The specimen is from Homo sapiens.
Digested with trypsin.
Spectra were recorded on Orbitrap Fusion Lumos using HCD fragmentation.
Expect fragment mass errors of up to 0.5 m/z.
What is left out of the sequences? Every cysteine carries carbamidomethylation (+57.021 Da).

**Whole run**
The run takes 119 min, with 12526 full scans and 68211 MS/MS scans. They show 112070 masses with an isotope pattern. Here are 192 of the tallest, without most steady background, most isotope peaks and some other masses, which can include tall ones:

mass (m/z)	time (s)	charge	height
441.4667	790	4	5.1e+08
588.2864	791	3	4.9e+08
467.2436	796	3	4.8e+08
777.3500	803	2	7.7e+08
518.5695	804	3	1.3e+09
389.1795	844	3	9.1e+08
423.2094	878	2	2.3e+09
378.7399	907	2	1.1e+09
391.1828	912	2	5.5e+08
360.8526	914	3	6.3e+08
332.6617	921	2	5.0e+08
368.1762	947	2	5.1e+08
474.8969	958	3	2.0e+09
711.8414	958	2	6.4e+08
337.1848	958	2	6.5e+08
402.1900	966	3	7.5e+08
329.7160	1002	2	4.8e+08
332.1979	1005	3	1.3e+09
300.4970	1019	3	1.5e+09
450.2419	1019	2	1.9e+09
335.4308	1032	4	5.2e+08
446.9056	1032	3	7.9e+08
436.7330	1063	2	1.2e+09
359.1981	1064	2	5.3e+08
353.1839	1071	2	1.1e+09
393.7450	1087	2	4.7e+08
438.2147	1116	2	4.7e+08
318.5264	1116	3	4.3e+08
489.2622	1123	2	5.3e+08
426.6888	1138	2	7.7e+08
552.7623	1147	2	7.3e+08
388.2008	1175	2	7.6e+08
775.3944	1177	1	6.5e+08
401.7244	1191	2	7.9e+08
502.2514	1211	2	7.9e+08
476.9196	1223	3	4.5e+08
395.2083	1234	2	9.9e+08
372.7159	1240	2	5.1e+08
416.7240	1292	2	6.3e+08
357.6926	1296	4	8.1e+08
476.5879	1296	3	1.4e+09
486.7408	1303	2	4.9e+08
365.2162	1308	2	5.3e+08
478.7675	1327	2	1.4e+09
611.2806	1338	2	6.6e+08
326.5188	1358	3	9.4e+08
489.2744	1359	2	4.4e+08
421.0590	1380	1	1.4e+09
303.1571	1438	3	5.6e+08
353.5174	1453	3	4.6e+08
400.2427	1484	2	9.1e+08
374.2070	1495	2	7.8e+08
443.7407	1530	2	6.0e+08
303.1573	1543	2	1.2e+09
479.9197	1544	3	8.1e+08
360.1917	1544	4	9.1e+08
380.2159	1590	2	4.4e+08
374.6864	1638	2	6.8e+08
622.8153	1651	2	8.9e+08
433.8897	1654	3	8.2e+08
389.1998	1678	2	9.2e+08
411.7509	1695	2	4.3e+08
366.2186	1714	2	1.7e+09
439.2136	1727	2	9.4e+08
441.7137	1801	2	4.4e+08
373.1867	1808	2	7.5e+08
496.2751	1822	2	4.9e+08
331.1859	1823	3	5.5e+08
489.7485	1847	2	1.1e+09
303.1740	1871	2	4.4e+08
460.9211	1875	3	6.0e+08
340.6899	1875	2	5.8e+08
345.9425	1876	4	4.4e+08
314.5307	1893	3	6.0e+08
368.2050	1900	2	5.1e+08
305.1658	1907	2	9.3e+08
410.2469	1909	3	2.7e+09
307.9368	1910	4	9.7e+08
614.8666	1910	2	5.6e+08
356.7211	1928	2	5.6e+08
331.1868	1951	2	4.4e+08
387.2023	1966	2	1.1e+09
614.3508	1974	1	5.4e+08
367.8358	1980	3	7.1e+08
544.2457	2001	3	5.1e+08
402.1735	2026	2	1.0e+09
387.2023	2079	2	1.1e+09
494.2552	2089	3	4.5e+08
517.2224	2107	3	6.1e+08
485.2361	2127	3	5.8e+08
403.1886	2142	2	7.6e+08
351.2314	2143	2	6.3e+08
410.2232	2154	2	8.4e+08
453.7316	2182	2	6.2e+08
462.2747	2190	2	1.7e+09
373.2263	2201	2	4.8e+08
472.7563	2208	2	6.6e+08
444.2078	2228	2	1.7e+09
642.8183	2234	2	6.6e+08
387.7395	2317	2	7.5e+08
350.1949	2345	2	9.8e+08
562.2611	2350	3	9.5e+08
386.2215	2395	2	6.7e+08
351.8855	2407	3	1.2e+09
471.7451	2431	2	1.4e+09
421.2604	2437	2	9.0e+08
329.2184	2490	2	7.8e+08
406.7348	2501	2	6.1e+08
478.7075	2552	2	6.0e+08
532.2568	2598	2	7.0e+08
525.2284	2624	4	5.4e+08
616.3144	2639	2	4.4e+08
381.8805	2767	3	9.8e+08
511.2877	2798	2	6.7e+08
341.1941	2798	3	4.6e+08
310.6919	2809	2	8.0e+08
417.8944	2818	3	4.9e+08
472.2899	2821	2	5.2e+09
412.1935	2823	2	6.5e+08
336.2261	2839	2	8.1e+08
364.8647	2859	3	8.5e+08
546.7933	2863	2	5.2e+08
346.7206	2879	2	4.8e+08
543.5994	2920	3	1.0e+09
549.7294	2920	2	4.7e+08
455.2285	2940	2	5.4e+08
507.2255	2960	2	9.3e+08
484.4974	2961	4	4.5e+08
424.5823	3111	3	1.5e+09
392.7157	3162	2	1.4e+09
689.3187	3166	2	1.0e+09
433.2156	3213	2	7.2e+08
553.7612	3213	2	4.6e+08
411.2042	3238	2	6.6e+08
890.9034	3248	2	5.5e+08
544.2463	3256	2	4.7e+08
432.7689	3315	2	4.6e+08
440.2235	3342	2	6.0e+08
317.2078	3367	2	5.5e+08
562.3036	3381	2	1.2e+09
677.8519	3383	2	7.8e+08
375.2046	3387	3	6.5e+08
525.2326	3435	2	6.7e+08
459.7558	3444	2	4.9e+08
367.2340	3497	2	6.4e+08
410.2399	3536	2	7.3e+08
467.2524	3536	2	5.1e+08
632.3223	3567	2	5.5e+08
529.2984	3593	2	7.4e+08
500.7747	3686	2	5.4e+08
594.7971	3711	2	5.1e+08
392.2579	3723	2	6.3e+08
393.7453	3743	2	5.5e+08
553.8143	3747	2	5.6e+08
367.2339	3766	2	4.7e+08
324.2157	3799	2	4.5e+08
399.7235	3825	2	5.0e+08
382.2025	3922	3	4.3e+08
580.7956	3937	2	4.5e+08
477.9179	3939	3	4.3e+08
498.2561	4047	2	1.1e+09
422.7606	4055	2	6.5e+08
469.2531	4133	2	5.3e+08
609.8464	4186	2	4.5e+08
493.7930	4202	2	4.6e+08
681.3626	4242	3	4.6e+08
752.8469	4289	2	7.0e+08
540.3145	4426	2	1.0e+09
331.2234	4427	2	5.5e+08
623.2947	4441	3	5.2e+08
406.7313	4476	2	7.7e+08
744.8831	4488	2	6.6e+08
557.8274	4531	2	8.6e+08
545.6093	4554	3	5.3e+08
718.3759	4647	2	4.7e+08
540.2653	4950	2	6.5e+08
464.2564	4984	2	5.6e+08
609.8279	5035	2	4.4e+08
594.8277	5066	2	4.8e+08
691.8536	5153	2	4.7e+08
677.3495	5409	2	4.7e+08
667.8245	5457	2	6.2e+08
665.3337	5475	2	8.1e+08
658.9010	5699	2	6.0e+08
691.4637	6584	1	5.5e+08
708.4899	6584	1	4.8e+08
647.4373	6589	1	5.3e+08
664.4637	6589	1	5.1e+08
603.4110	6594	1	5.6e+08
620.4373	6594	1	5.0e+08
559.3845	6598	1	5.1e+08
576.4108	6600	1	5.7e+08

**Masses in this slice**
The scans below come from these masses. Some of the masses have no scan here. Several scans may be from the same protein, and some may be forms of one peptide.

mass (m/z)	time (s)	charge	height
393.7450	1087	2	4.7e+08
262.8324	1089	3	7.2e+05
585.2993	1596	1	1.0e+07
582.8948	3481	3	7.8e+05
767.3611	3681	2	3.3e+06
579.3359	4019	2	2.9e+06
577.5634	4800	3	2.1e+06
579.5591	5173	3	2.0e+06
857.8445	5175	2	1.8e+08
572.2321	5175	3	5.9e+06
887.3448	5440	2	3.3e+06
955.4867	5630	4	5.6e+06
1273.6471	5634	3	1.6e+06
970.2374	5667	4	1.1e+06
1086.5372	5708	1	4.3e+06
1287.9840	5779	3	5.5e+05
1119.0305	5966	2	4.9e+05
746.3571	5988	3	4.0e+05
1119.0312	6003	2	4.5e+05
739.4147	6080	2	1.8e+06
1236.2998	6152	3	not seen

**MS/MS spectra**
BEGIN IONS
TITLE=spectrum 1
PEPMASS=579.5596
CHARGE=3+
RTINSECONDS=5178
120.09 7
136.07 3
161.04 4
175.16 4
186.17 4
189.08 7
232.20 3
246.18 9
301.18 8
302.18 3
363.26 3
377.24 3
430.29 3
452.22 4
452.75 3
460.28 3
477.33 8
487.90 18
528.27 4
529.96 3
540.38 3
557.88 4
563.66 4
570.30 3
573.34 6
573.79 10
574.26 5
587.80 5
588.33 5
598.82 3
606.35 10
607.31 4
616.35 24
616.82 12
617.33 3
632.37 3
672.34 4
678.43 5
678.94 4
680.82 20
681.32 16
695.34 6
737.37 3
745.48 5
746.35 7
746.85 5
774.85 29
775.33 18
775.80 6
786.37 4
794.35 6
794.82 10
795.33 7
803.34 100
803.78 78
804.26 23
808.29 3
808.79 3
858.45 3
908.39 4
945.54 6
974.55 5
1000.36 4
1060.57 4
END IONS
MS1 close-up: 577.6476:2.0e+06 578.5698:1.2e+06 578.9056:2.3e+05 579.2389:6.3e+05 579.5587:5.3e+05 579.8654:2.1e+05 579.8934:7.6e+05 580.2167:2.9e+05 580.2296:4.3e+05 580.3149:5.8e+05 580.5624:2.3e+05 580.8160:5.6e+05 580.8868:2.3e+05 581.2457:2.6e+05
Sequence: no reliable match

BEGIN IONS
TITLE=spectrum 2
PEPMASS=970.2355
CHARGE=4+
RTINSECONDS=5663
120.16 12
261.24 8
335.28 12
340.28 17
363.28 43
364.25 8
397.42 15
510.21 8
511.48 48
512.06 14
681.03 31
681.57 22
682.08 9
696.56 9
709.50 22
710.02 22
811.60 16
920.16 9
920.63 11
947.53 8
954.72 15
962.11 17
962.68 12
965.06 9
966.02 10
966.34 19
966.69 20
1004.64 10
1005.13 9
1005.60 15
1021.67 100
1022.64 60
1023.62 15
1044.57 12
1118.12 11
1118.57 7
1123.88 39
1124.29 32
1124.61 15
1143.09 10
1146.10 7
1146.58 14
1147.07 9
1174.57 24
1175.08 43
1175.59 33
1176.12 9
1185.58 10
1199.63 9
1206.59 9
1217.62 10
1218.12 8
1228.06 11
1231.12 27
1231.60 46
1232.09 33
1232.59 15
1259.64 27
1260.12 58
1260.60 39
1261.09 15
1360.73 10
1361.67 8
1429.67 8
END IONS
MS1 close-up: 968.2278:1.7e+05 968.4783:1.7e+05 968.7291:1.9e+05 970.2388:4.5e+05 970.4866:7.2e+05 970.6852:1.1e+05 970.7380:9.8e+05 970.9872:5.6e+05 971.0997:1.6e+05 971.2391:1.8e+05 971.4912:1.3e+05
Sequence: unidentified

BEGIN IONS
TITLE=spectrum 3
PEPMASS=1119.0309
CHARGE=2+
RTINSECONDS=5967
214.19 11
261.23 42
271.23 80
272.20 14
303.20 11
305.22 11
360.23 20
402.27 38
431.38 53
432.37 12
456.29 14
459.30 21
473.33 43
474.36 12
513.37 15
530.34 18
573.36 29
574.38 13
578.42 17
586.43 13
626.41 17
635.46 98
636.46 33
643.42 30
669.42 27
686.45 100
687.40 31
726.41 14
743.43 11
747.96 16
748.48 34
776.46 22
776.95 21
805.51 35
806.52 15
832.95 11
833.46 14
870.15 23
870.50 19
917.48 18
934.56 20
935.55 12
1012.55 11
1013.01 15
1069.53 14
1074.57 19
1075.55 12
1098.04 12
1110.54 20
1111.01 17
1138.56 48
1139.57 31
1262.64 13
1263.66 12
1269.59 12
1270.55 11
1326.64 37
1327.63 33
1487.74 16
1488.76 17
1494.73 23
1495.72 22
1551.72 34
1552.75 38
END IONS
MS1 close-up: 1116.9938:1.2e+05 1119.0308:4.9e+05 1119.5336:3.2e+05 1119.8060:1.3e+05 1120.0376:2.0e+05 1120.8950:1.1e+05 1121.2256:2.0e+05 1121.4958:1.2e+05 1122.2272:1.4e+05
Sequence: (carb)-GIGMGNIGPAGMGM(ox)EGIGFGINK (80%)
Protein: Heterogeneous nuclear ribonucleoprotein M (HNRNPM, P52272), if the peptide is right
Fragment matches: b2 = 214.19; y2 = 261.23; b3 = 271.23; b4 = 402.27; y4 = 431.38; y4 M+1 = 432.37; b5 = 459.30; b6 = 573.36; b6 M+1 = 574.38; y5 = 578.42; y12-H2O 2+ = 626.41; y6 = 635.46; y6 M+1 = 636.46; b7-NH3 = 669.42; b7 = 686.45; b7 M+1 = 687.40; b8-NH3 = 726.41; b8 = 743.43; y15 2+ = 747.96; y7 = 748.48; y16 2+ = 776.46; y8 = 805.51; y8 M+1 = 806.52; y17 2+ = 832.95; y9-NH3 = 917.48; y9 = 934.56; y9 M+1 = 935.55; y21 2+ = 1012.55; y11 = 1138.56; y11 M+1 = 1139.57; y12 = 1269.59; y12 M+1 = 1270.55; y13 = 1326.64; y13 M+1 = 1327.63; y15 = 1494.73; y15 M+1 = 1495.72; y16 = 1551.72; y16 M+1 = 1552.75

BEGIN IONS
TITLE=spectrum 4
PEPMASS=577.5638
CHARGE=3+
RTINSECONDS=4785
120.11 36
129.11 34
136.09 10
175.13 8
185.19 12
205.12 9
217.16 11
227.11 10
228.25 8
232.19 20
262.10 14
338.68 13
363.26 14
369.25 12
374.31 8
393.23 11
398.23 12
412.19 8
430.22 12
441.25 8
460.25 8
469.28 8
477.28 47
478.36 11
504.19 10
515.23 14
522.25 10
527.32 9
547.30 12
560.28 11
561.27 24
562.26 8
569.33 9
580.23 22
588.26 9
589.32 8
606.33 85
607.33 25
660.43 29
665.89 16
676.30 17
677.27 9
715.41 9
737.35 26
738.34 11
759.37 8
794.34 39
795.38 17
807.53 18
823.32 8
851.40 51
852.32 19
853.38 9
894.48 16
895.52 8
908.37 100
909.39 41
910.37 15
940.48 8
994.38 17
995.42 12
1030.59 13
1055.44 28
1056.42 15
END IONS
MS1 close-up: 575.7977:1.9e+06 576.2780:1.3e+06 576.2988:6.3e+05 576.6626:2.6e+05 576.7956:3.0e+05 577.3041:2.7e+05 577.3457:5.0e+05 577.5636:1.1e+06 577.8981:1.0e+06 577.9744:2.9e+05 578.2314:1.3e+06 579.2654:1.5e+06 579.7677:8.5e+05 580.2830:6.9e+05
Sequence: M(ox)GGMEGPFGGGMENMGR (98%)
Protein: Heterogeneous nuclear ribonucleoprotein M (HNRNPM, P52272)
Fragment matches: immonium F = 120.11; y1 = 175.13; b2 = 205.12; y2 = 232.19; b3 = 262.10; y3 = 363.26; y6 2+ = 369.25; b4 = 393.23; b8 2+ = 412.19; y4-NH3 or b10-H2O 2+ = 460.25; b10 2+ = 469.28; y4 = 477.28; y4 M+1 = 478.36; b5-H2O = 504.19; b5 = 522.25; b6-H2O = 561.27; b6-H2O M+1 = 562.26; y5-H2O = 588.26; y5 = 606.33; y5 M+1 = 607.33; b7 = 676.30; b7 M+1 = 677.27; y6 = 737.35; y6 M+1 = 738.34; y7 = 794.34; y7 M+1 = 795.38; b8 = 823.32; y8 = 851.40; y8 M+1 = 852.32; y9 = 908.37; y9 M+1 = 909.39; b11 = 994.38; b11 M+1 = 995.42; y10 = 1055.44; y10 M+1 = 1056.42

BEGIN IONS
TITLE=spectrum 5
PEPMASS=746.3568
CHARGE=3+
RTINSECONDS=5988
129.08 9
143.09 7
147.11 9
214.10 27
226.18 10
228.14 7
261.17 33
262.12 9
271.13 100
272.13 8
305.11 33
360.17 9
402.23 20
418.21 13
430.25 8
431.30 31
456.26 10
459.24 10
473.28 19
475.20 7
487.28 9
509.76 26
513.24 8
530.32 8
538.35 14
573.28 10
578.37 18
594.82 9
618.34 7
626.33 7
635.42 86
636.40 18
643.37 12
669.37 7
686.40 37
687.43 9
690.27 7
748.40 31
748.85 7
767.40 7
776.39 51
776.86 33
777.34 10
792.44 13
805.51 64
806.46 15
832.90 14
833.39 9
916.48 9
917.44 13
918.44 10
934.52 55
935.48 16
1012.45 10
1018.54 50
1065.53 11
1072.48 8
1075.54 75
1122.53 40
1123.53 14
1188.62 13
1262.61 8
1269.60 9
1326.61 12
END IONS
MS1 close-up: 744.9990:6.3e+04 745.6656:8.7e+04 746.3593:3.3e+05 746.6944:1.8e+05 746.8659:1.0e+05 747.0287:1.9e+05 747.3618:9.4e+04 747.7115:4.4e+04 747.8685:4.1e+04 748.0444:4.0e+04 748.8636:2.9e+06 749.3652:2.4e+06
Sequence: (carb)-GIGMGNIGPAGM(ox)GMEGIGFGINK (75%)
Protein: Heterogeneous nuclear ribonucleoprotein M (HNRNPM, P52272), if the peptide is right
Fragment matches: y1-H2O = 129.08; y1 = 147.11; b2 = 214.10; y2 = 261.17; b3 = 271.13; b4 = 402.23; y4 = 431.30; b10 2+ = 456.26; b5 = 459.24; b6 = 573.28; y5 = 578.37; y6-NH3 = 618.34; y12-H2O 2+ = 626.33; y6 = 635.42; y6 M+1 = 636.40; b14-H2O 2+ = 643.37; b7-NH3 = 669.37; b7 = 686.40; b7 M+1 = 687.43; y14-H2O 2+ = 690.27; y7 = 748.40; y16-H2O 2+ = 767.40; y16 2+ = 776.39; y8 = 805.51; y8 M+1 = 806.46; y17 2+ = 832.90; y9-H2O = 916.48; y9-NH3 = 917.44; y9 = 934.52; y9 M+1 = 935.48; y21 2+ = 1012.45; y10 = 1065.53; y11 = 1122.53; y11 M+1 = 1123.53; y12 = 1269.60; y13 = 1326.61

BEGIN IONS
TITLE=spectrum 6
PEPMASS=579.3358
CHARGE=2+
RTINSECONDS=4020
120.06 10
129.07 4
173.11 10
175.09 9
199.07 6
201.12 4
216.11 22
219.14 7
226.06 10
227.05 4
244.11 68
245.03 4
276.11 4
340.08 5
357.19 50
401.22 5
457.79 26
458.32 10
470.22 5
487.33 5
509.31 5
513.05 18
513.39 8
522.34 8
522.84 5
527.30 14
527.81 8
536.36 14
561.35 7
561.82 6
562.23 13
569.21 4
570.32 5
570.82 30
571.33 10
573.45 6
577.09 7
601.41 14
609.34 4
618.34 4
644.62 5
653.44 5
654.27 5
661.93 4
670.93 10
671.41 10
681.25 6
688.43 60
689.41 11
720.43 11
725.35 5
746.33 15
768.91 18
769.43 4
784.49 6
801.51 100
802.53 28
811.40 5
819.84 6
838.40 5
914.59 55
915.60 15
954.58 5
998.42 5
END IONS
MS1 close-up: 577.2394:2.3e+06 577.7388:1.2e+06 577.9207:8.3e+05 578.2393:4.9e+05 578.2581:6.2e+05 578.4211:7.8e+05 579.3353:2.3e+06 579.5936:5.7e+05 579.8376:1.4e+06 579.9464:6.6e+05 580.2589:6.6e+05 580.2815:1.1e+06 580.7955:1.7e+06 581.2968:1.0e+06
Sequence: NEILSNALKR (99%)
Protein: Heterogeneous nuclear ribonucleoprotein M (HNRNPM, P52272)
Fragment matches: y1 = 175.09; a2 = 216.11; b2-H2O = 226.06; b2 = 244.11; b3-NH3 = 340.08; b3 = 357.19; y7 2+ = 401.22; y8 2+ = 457.79; b4 = 470.22; y4 = 487.33; y9-H2O 2+ = 513.39; y9 2+ = 522.34; prec-H2O 2+ = 570.32; y5 = 601.41; b6-H2O = 653.44; b6 or y6-NH3 = 671.41; y6 = 688.43; y6 M+1 = 689.41; b7-NH3 = 725.35; y7-NH3 = 784.49; y7 = 801.51; y7 M+1 = 802.53; b8-NH3 = 838.40; y8 = 914.59; y8 M+1 = 915.60

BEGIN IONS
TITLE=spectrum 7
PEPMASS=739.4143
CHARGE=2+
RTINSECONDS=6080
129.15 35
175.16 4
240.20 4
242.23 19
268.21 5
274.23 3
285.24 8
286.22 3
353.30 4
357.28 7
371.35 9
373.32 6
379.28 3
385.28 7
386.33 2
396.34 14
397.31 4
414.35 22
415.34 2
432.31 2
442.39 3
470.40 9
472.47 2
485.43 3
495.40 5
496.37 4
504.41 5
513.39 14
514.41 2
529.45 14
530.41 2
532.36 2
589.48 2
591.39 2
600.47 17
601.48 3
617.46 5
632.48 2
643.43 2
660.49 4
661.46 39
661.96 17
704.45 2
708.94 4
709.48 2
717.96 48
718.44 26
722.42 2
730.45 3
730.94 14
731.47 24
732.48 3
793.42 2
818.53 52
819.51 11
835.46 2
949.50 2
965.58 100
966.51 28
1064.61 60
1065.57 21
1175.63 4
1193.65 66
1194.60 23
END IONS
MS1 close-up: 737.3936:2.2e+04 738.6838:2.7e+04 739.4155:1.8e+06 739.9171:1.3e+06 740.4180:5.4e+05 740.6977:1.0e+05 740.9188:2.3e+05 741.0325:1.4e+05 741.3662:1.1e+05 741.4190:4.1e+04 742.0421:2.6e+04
Sequence: (carb)-LKEVFSMAGVVVR (75%)
Protein: Heterogeneous nuclear ribonucleoprotein M (HNRNPM, P52272), if the peptide is right
Fragment matches: a1 = 129.15; y1 = 175.16; b2-NH3 = 268.21; y2 = 274.23; b2 = 285.24; y3 = 373.32; b3-H2O = 396.34; b3 = 414.35; b3 M+1 = 415.34; y4 = 472.47; a4 = 485.43; b4-H2O = 495.40; b4 = 513.39; b4 M+1 = 514.41; y5 = 529.45; y5 M+1 = 530.41; y6 = 600.47; y6 M+1 = 601.48; a5 = 632.48; b5-NH3 = 643.43; b5 = 660.49; y12 2+ = 661.46; y7 = 731.47; y7 M+1 = 732.48; y8 = 818.53; y8 M+1 = 819.51; b8 = 949.50; y9 = 965.58; y9 M+1 = 966.51; y10 = 1064.61; y10 M+1 = 1065.57; y11-H2O = 1175.63; y11 = 1193.65; y11 M+1 = 1194.60

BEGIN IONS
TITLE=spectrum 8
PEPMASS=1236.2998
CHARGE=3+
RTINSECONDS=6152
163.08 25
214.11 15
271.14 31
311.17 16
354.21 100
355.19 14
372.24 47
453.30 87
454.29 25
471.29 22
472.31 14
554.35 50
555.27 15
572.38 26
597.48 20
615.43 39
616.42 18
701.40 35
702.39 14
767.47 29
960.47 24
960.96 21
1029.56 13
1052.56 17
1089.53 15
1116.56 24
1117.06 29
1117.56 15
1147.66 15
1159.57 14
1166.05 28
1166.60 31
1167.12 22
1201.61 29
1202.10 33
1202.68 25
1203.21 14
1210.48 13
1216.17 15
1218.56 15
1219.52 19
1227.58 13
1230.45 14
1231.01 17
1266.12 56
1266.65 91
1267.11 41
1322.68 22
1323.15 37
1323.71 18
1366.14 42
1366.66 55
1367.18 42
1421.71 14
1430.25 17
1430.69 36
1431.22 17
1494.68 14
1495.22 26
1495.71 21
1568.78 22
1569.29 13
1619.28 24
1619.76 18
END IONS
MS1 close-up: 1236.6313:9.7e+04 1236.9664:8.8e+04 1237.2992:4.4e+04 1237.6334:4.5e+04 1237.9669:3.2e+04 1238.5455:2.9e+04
Sequence: (carb)-GIGTVTFEQSIEAVQAISMFNGQLLFDRPMHVK (85%)
Protein: Heterogeneous nuclear ribonucleoprotein M (HNRNPM, P52272)
Fragment matches: b2 = 214.11; b3 = 271.14; b4-H2O = 354.21; b4-H2O M+1 = 355.19; b4 = 372.24; b5-H2O = 453.30; b5-H2O M+1 = 454.29; b5 = 471.29; b6-H2O = 554.35; b6-H2O M+1 = 555.27; b6 = 572.38; b7-H2O = 701.40; b7-H2O M+1 = 702.39; y6 = 767.47; y16 2+ = 960.47; y8 = 1029.56; y18 2+ = 1052.56; y19 2+ = 1117.06; b11-NH3 or y31-H2O 3+ = 1159.57; y20 2+ = 1166.60; y21 2+ = 1202.10; prec-H2O 3+ = 1230.45; y22 2+ = 1266.65; y23 2+ = 1323.15; y24 2+ = 1366.66; y25 2+ = 1430.69; y26 2+ = 1495.22; y27 2+ = 1568.78; y28 2+ = 1619.28

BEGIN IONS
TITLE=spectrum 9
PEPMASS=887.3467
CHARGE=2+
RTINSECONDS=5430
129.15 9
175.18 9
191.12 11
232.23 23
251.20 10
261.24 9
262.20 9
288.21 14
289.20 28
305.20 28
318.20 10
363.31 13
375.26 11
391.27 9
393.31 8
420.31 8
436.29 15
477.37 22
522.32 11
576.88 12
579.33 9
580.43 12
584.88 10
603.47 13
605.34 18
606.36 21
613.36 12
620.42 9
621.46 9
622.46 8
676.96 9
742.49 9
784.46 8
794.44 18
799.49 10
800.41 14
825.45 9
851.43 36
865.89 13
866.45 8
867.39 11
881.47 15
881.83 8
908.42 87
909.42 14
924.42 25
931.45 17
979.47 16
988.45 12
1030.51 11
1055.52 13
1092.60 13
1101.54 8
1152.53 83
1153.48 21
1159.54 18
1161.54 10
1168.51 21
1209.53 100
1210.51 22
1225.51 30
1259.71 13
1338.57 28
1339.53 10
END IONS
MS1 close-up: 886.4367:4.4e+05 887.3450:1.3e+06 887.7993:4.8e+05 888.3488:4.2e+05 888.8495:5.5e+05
Compared with scan 4, the neutral mass is about 43.01 Da heavier. The peaks in common include scan 4's y2, y3, y4, y5, y7, y8, y9 and y10. Shifted by that mass: that scan's b3 to 305.20, b4 to 436.29, b8 to 866.45.
Sequence: (carb)-M(ox)GGMEGPFGGGMENMGR (65%); else (carb)-MGGM(ox)EGPFGGGMENMGR (20%)
The site of the modification is ambiguous.
Protein: Heterogeneous nuclear ribonucleoprotein M (HNRNPM, P52272)
Fragment matches (best match): y1 = 175.18; b1 = 191.12; y2 = 232.23; b3 = 305.20; y3 = 363.31; b4 = 436.29; y4 = 477.37; y11 2+ = 576.88; y5 = 606.36; y7 = 794.44; y8 = 851.43; b8 = 866.45; y9 = 908.42; y9 M+1 = 909.42; y10 = 1055.52; y11 = 1152.53; y11 M+1 = 1153.48; b12 = 1168.51; y12 = 1209.53; y12 M+1 = 1210.51; y13 = 1338.57; y13 M+1 = 1339.53

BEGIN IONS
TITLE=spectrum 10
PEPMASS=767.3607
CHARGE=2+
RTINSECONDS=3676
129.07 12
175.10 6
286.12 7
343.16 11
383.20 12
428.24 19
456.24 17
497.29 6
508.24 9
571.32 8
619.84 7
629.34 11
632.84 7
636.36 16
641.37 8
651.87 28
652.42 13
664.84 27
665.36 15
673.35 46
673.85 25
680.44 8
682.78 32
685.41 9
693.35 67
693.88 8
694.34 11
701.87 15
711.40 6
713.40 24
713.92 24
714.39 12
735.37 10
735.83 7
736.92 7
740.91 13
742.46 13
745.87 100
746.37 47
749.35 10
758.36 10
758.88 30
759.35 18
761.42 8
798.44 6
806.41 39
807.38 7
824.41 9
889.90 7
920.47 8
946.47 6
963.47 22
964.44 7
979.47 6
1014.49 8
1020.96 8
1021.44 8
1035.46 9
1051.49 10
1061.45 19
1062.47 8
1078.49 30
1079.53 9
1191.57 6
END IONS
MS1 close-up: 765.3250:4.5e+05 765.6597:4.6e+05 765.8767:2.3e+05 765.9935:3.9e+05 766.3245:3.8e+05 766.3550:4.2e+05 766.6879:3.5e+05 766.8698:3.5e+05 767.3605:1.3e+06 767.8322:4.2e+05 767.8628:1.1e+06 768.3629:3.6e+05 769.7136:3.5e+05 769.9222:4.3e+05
Sequence: MGPGIDR(cit)LGGAGM(ox)ER (90%)
Protein: Heterogeneous nuclear ribonucleoprotein M (HNRNPM, P52272)
Fragment matches: y1 = 175.10; b4 = 343.16; a5 = 428.24; b5 = 456.24; y4 = 508.24; b6 = 571.32; y6 = 636.36; y13 2+ = 673.35; b14 2+ = 680.44; y7 = 693.35; y14 2+ = 701.87; b7-NH3 = 711.40; prec-H2O 2+ = 758.36; y8 = 806.41; y8 M+1 = 807.38; b8-NH3 = 824.41; y9-NH3 = 946.47; y9 = 963.47; y9 M+1 = 964.44; y10-NH3 = 1061.45; y10-NH3 M+1 = 1062.47; y10 = 1078.49; y10 M+1 = 1079.53; y11 = 1191.57

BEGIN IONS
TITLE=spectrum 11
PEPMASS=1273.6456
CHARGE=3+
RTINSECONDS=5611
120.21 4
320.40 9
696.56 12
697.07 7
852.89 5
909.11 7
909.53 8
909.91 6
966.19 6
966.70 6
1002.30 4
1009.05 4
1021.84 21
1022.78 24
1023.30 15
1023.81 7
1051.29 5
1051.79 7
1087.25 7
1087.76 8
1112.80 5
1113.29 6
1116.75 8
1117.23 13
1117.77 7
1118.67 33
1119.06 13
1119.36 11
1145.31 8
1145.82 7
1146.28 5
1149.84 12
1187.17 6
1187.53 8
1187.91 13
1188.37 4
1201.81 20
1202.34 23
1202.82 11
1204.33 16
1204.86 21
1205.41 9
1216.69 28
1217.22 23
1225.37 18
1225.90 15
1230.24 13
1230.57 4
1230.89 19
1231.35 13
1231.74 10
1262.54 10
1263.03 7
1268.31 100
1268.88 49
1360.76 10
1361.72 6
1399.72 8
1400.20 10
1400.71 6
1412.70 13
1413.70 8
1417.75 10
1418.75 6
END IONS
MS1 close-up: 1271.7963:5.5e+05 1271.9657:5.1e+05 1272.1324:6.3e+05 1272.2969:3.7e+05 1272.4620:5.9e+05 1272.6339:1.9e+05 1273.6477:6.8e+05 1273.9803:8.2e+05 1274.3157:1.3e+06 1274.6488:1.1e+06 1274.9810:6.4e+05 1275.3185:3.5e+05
Sequence: GDFFPPERPQQLPHGLGGIGMGLGPGGQPIDANHLNK (90%)
Protein: Heterogeneous nuclear ribonucleoprotein M (HNRNPM, P52272)
Fragment matches: immonium F = 120.21; b3 = 320.40; y6 = 696.56; b16 2+ = 909.11; y21 2+ = 1002.30; y9 = 1021.84; b19 2+ = 1022.78; b20 2+ = 1051.29; y23 2+ = 1087.25; b21 2+ = 1116.75; y33 3+ = 1118.67; b22 2+ = 1145.31; y10 = 1149.84; b23 2+ = 1201.81; y25 2+ = 1204.33; y35 3+ = 1216.69; b36 3+ = 1225.37; b24 2+ = 1230.24; y13 = 1360.76; y13 M+1 = 1361.72; b12 = 1412.70; b12 M+1 = 1413.70; y14 = 1417.75; y14 M+1 = 1418.75

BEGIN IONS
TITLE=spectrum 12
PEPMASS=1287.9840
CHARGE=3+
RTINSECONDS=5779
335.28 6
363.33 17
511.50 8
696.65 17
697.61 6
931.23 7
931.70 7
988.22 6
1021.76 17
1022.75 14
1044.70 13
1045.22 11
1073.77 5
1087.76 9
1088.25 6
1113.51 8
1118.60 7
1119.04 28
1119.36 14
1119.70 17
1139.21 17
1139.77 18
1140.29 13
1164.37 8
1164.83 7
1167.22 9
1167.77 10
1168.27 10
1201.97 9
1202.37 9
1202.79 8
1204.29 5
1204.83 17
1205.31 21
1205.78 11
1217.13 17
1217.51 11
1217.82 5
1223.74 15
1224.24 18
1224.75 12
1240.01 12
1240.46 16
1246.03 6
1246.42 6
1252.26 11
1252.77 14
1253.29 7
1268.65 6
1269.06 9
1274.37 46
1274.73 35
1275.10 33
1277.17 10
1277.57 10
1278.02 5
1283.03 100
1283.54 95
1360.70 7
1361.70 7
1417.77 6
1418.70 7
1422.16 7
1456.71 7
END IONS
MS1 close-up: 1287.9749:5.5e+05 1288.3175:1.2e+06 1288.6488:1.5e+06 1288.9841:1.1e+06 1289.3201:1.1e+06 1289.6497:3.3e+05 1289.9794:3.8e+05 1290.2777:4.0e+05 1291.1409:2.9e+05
Sequence: (carb)-GDFFPPERPQQLPHGLGGIGMGLGPGGQPIDANHLNK (25%)
Protein: Heterogeneous nuclear ribonucleoprotein M (HNRNPM, P52272), if the peptide is right
Fragment matches: a3 = 335.28; b3 = 363.33; y4 = 511.50; y6 = 696.65; y6 M+1 = 697.61; y9 = 1021.76; y33 3+ = 1118.60; y34 3+ = 1167.77; y25 2+ = 1204.29; y13 = 1360.70; y13 M+1 = 1361.70; y14 = 1417.77

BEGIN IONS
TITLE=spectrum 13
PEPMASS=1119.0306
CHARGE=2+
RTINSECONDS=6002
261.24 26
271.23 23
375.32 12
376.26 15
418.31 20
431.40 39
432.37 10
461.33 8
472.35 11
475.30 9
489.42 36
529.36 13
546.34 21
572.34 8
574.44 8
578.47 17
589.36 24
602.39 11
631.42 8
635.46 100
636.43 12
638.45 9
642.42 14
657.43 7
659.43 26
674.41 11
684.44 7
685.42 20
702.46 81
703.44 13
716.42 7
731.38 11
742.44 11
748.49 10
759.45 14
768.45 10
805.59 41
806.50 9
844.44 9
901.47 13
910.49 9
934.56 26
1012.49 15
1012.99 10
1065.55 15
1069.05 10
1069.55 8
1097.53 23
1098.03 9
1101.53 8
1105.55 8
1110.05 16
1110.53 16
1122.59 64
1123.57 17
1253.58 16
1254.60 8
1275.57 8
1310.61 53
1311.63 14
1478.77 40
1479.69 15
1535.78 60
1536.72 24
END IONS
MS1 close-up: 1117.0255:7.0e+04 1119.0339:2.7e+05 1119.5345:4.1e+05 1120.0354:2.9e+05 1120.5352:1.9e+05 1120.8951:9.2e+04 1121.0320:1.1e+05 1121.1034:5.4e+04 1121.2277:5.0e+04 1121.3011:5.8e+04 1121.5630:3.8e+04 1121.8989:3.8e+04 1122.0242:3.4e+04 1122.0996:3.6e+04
Sequence: (carb)-GIGM(ox)GNIGPAGMGMEGIGFGINK (65%)
Protein: Heterogeneous nuclear ribonucleoprotein M (HNRNPM, P52272), if the peptide is right
Fragment matches: y2 = 261.24; b3 = 271.23; b4 = 418.31; y4 = 431.40; y4 M+1 = 432.37; b5 = 475.30; b6-NH3 = 572.34; y5 = 578.47; b6 = 589.36; y6 = 635.46; y6 M+1 = 636.43; a7 = 674.41; b7-H2O = 684.44; b7-NH3 = 685.42; b7 = 702.46; b7 M+1 = 703.44; b8-NH3 = 742.44; y7 = 748.49; b8 = 759.45; y16 2+ = 768.45; y8 = 805.59; y8 M+1 = 806.50; b10-NH3 = 910.49; y9 = 934.56; y21 2+ = 1012.49; y10 = 1065.55; y22 2+ = 1069.05; b12-H2O = 1097.53; y11-NH3 = 1105.55; prec-H2O 2+ = 1110.05; y11 = 1122.59; y11 M+1 = 1123.57; y12 = 1253.58; y12 M+1 = 1254.60; y13 = 1310.61; y13 M+1 = 1311.63; y15 = 1478.77; y15 M+1 = 1479.69; y16 = 1535.78; y16 M+1 = 1536.72

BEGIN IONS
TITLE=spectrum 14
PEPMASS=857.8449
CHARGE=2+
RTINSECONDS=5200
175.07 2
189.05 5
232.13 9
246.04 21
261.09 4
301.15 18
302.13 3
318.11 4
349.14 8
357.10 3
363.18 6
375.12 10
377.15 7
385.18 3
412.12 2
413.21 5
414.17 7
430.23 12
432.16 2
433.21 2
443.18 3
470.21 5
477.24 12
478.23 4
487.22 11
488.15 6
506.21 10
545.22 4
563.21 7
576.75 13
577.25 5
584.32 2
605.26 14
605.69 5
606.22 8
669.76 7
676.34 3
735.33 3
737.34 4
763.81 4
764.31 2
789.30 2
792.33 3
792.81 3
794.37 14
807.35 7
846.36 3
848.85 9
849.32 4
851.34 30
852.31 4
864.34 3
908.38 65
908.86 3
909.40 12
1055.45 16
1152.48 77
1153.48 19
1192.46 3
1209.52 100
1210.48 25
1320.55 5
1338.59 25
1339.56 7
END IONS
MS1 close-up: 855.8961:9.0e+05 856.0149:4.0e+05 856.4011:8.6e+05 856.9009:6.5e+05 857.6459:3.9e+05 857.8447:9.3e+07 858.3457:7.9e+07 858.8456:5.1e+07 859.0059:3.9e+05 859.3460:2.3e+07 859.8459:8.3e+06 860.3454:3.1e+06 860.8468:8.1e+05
Relative to scan 4, the neutral mass is about 15.99 Da lighter. Recurring here: scan 4's y3, y4, y5, y6, y7, y8, y9 and y10. Moved by the same mass: that scan's b2 to 189.05, b3 to 246.04, b4 to 377.15, b5 to 506.21, b8 to 807.35.
Sequence: MGGMEGPFGGGMENMGR (99%)
Protein: Heterogeneous nuclear ribonucleoprotein M (HNRNPM, P52272)
Fragment matches: y1 = 175.07; b2 = 189.05; y2 = 232.13; b3 = 246.04; a4 = 349.14; y3 = 363.18; b4 = 377.15; y4 = 477.24; b5 = 506.21; b6-H2O = 545.22; b6 = 563.21; y11 2+ = 576.75; y12 2+ = 605.26; y5 = 606.22; y13 2+ = 669.76; y14 2+ = 735.33; y6 = 737.34; y15 2+ = 763.81; b8-H2O = 789.30; y16 2+ = 792.33; y7 = 794.37; b8 = 807.35; b9-H2O = 846.36; prec-H2O 2+ = 848.85; y8 = 851.34; y8 M+1 = 852.31; b9 = 864.34; y9 = 908.38; y10 = 1055.45; y11 = 1152.48; y11 M+1 = 1153.48; y12-NH3 = 1192.46; y12 = 1209.52; y12 M+1 = 1210.48; y13-H2O = 1320.55; y13 = 1338.59; y13 M+1 = 1339.56

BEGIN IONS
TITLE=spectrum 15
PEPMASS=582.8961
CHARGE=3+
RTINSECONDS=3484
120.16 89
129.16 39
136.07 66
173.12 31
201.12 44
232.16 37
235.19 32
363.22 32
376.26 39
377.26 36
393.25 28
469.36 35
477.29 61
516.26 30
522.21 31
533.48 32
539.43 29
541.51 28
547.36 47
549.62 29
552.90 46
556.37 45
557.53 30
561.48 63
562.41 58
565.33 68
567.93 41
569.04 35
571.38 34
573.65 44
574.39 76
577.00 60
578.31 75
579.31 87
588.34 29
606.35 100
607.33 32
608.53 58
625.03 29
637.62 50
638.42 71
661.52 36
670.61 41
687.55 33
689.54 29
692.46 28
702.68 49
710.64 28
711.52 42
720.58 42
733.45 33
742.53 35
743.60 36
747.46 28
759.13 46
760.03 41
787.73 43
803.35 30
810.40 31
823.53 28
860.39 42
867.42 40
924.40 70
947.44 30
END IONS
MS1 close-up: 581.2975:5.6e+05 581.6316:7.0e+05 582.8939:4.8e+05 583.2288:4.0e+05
Relative to scan 4, the neutral mass is about 16.00 Da heavier. Recurring here: scan 4's b4, b5, b8, b10 2+, y2, y3, y4 and y5. Moved by the same mass: that scan's y7 to 810.40, y8 to 867.42, y9 to 924.40.
Sequence: MGGM(ox)EGPFGGGM(ox)ENMGR (55%); else M(ox)GGMEGPFGGGM(ox)ENMGR (45%)
The site of the modification is ambiguous.
Protein: Heterogeneous nuclear ribonucleoprotein M (HNRNPM, P52272)
Fragment matches (best match): immonium F = 120.16; y2 = 232.16; y3 = 363.22; b4 = 393.25; b10 2+ = 469.36; y4 = 477.29; b5 = 522.21; b12 2+ = 571.38; prec-H2O 3+ = 577.00; b6 = 579.31; y5-H2O = 588.34; y5 = 606.35; y5 M+1 = 607.33; y7 = 810.40; b8 = 823.53; y8 = 867.42; y9 = 924.40

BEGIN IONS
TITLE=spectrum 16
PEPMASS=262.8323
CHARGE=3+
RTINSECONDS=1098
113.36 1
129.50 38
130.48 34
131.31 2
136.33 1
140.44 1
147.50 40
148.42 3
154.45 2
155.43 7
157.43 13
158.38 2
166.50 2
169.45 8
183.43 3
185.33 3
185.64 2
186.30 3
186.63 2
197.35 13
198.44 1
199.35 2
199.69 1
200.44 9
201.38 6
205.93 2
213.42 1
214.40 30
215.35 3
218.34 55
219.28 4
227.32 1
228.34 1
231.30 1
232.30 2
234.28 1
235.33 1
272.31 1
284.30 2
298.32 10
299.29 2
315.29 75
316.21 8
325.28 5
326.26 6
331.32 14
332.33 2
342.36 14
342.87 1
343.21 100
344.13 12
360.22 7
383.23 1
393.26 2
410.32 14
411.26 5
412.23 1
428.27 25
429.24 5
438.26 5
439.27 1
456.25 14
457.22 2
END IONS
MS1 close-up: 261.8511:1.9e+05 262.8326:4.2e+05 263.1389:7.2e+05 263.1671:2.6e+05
Sequence: RGEIIAK (98%)
Protein: Heterogeneous nuclear ribonucleoprotein M (HNRNPM, P52272)
Fragment matches: y1 = 147.50; a2 = 186.30; b2-NH3 = 197.35; b2 = 214.40; y2 = 218.34; a3 = 315.29; b3-H2O = 325.28; b3-NH3 = 326.26; y3 = 331.32; b3 = 343.21; b4 = 456.25; b4 M+1 = 457.22

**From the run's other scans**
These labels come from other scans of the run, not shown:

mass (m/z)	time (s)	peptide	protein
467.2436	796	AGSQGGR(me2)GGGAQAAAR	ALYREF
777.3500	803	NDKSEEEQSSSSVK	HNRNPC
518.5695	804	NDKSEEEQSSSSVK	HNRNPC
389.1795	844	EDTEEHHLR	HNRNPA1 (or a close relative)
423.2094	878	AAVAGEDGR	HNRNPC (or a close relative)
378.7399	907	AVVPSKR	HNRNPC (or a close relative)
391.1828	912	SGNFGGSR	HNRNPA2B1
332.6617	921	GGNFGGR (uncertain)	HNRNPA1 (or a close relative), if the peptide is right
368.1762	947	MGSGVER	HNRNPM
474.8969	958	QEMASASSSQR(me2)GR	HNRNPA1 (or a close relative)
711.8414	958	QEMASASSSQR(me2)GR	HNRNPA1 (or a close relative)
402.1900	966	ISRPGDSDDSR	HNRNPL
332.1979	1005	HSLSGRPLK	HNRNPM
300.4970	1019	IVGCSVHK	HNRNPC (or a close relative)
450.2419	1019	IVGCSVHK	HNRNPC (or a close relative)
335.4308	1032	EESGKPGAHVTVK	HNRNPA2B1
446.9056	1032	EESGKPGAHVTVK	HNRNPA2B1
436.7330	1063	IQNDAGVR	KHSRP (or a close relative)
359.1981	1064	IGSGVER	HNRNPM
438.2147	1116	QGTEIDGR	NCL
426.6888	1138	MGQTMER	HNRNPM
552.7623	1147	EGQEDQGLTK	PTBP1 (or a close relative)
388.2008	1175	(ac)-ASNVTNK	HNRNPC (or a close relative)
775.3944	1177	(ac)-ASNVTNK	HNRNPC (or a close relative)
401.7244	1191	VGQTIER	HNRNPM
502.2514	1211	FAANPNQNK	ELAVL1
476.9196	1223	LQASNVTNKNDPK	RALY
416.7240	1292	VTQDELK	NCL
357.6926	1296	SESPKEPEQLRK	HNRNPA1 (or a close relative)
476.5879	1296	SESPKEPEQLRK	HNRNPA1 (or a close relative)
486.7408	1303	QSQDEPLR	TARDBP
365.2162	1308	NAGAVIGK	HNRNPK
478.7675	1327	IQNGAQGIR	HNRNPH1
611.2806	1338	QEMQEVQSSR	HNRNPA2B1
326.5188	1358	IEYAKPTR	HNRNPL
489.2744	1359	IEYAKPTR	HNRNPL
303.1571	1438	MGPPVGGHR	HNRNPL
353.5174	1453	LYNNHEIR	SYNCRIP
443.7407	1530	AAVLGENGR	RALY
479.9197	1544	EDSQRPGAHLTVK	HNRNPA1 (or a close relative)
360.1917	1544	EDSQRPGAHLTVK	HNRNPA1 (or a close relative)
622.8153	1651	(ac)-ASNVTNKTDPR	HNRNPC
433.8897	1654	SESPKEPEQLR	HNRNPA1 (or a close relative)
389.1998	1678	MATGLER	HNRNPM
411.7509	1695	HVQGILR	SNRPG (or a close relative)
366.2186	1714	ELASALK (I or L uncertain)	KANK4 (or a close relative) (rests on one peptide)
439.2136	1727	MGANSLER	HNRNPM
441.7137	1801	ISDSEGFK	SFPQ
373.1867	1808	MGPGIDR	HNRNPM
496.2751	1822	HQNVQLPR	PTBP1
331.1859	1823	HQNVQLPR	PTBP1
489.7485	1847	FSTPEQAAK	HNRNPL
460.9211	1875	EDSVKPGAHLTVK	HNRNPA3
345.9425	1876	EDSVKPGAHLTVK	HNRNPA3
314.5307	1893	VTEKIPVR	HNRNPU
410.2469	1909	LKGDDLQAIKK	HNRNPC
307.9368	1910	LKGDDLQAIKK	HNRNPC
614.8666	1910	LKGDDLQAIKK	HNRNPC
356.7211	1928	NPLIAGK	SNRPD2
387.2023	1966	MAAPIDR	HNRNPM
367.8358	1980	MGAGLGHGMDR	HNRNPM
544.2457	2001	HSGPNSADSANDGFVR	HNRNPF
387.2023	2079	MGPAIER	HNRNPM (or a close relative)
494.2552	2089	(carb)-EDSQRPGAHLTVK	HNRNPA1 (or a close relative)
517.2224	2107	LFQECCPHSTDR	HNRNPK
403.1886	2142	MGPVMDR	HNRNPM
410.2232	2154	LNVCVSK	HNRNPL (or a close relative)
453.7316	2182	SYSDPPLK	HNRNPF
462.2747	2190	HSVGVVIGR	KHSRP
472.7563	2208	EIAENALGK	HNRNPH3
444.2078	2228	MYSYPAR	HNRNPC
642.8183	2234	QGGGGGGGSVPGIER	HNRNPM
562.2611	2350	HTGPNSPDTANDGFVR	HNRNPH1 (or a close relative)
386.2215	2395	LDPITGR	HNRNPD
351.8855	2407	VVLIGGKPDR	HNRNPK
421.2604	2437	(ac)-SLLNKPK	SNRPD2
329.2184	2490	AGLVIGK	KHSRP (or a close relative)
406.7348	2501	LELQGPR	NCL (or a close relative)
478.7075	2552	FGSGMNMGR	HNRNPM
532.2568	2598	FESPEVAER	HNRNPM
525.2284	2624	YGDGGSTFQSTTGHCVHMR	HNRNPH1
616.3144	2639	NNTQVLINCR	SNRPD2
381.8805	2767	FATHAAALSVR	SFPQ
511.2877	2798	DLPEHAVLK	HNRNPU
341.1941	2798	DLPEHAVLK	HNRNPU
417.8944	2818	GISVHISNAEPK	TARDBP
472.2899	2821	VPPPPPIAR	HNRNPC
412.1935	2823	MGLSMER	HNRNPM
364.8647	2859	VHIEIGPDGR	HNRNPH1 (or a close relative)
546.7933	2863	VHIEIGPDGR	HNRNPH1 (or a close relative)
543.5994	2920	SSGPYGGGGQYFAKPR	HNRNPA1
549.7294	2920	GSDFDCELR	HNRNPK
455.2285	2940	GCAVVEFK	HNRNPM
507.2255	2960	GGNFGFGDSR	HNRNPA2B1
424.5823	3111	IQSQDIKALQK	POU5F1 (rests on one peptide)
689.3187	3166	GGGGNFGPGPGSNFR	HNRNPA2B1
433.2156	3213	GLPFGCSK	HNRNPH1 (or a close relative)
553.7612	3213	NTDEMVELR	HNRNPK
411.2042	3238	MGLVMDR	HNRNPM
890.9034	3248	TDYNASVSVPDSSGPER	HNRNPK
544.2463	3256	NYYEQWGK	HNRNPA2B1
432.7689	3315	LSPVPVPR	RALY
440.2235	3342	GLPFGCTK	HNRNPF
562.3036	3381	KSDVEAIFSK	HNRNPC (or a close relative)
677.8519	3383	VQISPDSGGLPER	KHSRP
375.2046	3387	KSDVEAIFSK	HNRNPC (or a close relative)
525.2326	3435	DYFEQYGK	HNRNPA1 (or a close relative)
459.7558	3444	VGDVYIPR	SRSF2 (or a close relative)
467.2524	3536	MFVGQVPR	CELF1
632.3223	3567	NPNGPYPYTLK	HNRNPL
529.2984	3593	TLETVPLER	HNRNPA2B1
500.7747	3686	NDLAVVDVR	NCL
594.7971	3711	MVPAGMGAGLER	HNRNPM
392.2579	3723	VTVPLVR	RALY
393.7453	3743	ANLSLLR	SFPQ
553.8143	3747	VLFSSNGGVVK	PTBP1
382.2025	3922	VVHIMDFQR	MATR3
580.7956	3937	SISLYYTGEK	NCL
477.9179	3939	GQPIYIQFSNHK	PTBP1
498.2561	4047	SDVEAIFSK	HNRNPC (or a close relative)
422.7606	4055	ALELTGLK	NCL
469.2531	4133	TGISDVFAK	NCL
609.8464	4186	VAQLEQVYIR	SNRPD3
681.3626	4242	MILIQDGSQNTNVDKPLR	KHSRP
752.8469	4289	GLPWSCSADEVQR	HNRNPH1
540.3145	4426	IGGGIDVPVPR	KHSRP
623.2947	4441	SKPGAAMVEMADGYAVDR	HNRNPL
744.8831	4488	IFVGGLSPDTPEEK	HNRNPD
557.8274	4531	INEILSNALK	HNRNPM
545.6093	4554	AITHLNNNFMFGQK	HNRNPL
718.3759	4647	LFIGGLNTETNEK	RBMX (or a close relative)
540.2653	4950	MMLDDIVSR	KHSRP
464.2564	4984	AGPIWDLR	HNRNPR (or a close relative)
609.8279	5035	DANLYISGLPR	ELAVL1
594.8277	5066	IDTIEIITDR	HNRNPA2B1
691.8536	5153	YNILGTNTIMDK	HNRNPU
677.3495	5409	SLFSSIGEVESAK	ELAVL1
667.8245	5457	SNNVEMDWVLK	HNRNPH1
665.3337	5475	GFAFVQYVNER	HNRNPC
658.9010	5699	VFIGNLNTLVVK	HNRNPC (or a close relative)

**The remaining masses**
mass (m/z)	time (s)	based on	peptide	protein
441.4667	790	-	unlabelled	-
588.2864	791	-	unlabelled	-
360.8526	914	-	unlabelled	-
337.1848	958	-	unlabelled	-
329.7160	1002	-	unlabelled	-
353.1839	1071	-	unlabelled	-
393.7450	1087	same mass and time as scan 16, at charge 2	RGEIIAK	HNRNPM
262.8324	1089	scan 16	RGEIIAK	HNRNPM
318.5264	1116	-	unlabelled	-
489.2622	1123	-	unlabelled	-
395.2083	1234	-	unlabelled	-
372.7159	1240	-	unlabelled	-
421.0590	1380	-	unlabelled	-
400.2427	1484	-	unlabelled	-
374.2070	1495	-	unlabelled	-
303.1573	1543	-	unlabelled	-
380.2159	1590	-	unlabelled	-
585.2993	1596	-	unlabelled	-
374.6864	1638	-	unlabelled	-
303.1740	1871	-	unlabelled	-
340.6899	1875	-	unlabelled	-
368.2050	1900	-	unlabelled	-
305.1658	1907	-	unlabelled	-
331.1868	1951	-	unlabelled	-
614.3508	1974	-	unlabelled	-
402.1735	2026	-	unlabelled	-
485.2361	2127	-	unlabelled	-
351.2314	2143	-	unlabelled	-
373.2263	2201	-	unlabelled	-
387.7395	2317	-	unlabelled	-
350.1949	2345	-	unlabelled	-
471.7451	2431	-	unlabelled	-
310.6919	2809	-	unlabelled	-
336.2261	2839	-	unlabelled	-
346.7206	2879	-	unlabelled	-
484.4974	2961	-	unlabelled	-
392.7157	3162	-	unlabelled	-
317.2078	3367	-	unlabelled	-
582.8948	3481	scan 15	MGGM(ox)EGPFGGGM(ox)ENMGR (site uncertain)	HNRNPM
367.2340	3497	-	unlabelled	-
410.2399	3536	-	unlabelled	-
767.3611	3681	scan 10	MGPGIDR(cit)LGGAGM(ox)ER	HNRNPM
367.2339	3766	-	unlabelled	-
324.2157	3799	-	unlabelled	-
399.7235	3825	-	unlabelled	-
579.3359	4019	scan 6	NEILSNALKR	HNRNPM
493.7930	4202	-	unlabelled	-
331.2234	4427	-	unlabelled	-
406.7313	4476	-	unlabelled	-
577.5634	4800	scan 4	M(ox)GGMEGPFGGGMENMGR	HNRNPM
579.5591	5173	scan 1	unlabelled	-
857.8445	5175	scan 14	MGGMEGPFGGGMENMGR	HNRNPM
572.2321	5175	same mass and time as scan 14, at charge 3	MGGMEGPFGGGMENMGR	HNRNPM
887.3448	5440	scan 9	(carb)-M(ox)GGMEGPFGGGMENMGR (site uncertain)	HNRNPM
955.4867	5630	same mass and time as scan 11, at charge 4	GDFFPPERPQQLPHGLGGIGMGLGPGGQPIDANHLNK	HNRNPM
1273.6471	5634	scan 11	GDFFPPERPQQLPHGLGGIGMGLGPGGQPIDANHLNK	HNRNPM
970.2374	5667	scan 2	unlabelled	-
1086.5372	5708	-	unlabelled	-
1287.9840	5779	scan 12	(carb)-GDFFPPERPQQLPHGLGGIGMGLGPGGQPIDANHLNK (only a guess)	HNRNPM, if the peptide is right
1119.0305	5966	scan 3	(carb)-GIGMGNIGPAGMGM(ox)EGIGFGINK (uncertain)	HNRNPM, if the peptide is right
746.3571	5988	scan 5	(carb)-GIGMGNIGPAGM(ox)GMEGIGFGINK (uncertain)	HNRNPM, if the peptide is right
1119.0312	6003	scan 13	(carb)-GIGM(ox)GNIGPAGMGMEGIGFGINK (uncertain)	HNRNPM, if the peptide is right
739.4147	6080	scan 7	(carb)-LKEVFSMAGVVVR (uncertain)	HNRNPM, if the peptide is right
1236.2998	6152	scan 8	(carb)-GIGTVTFEQSIEAVQAISMFNGQLLFDRPMHVK	HNRNPM
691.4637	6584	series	likely an ethoxylated polymer, in a series 44.026 Da apart in neutral mass	-
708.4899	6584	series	likely an ethoxylated polymer, in a series 44.026 Da apart in neutral mass	-
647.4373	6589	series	likely an ethoxylated polymer, in a series 44.026 Da apart in neutral mass	-
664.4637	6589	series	likely an ethoxylated polymer, in a series 44.026 Da apart in neutral mass	-
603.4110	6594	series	likely an ethoxylated polymer, in a series 44.026 Da apart in neutral mass	-
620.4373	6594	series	likely an ethoxylated polymer, in a series 44.026 Da apart in neutral mass	-
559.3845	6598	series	likely an ethoxylated polymer, in a series 44.026 Da apart in neutral mass	-
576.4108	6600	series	likely an ethoxylated polymer, in a series 44.026 Da apart in neutral mass	-

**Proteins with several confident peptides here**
- Scans 4, 6, 8, 9, 10, 11, 14, 15 and 16: 6 peptides of Heterogeneous nuclear ribonucleoprotein M (HNRNPM, P52272). These scans cover residues 245-277, 286-322, 346-362, 373-388 and 404-418 of its 730 residues. Scans 3, 5, 7, 12 and 13 may belong here too.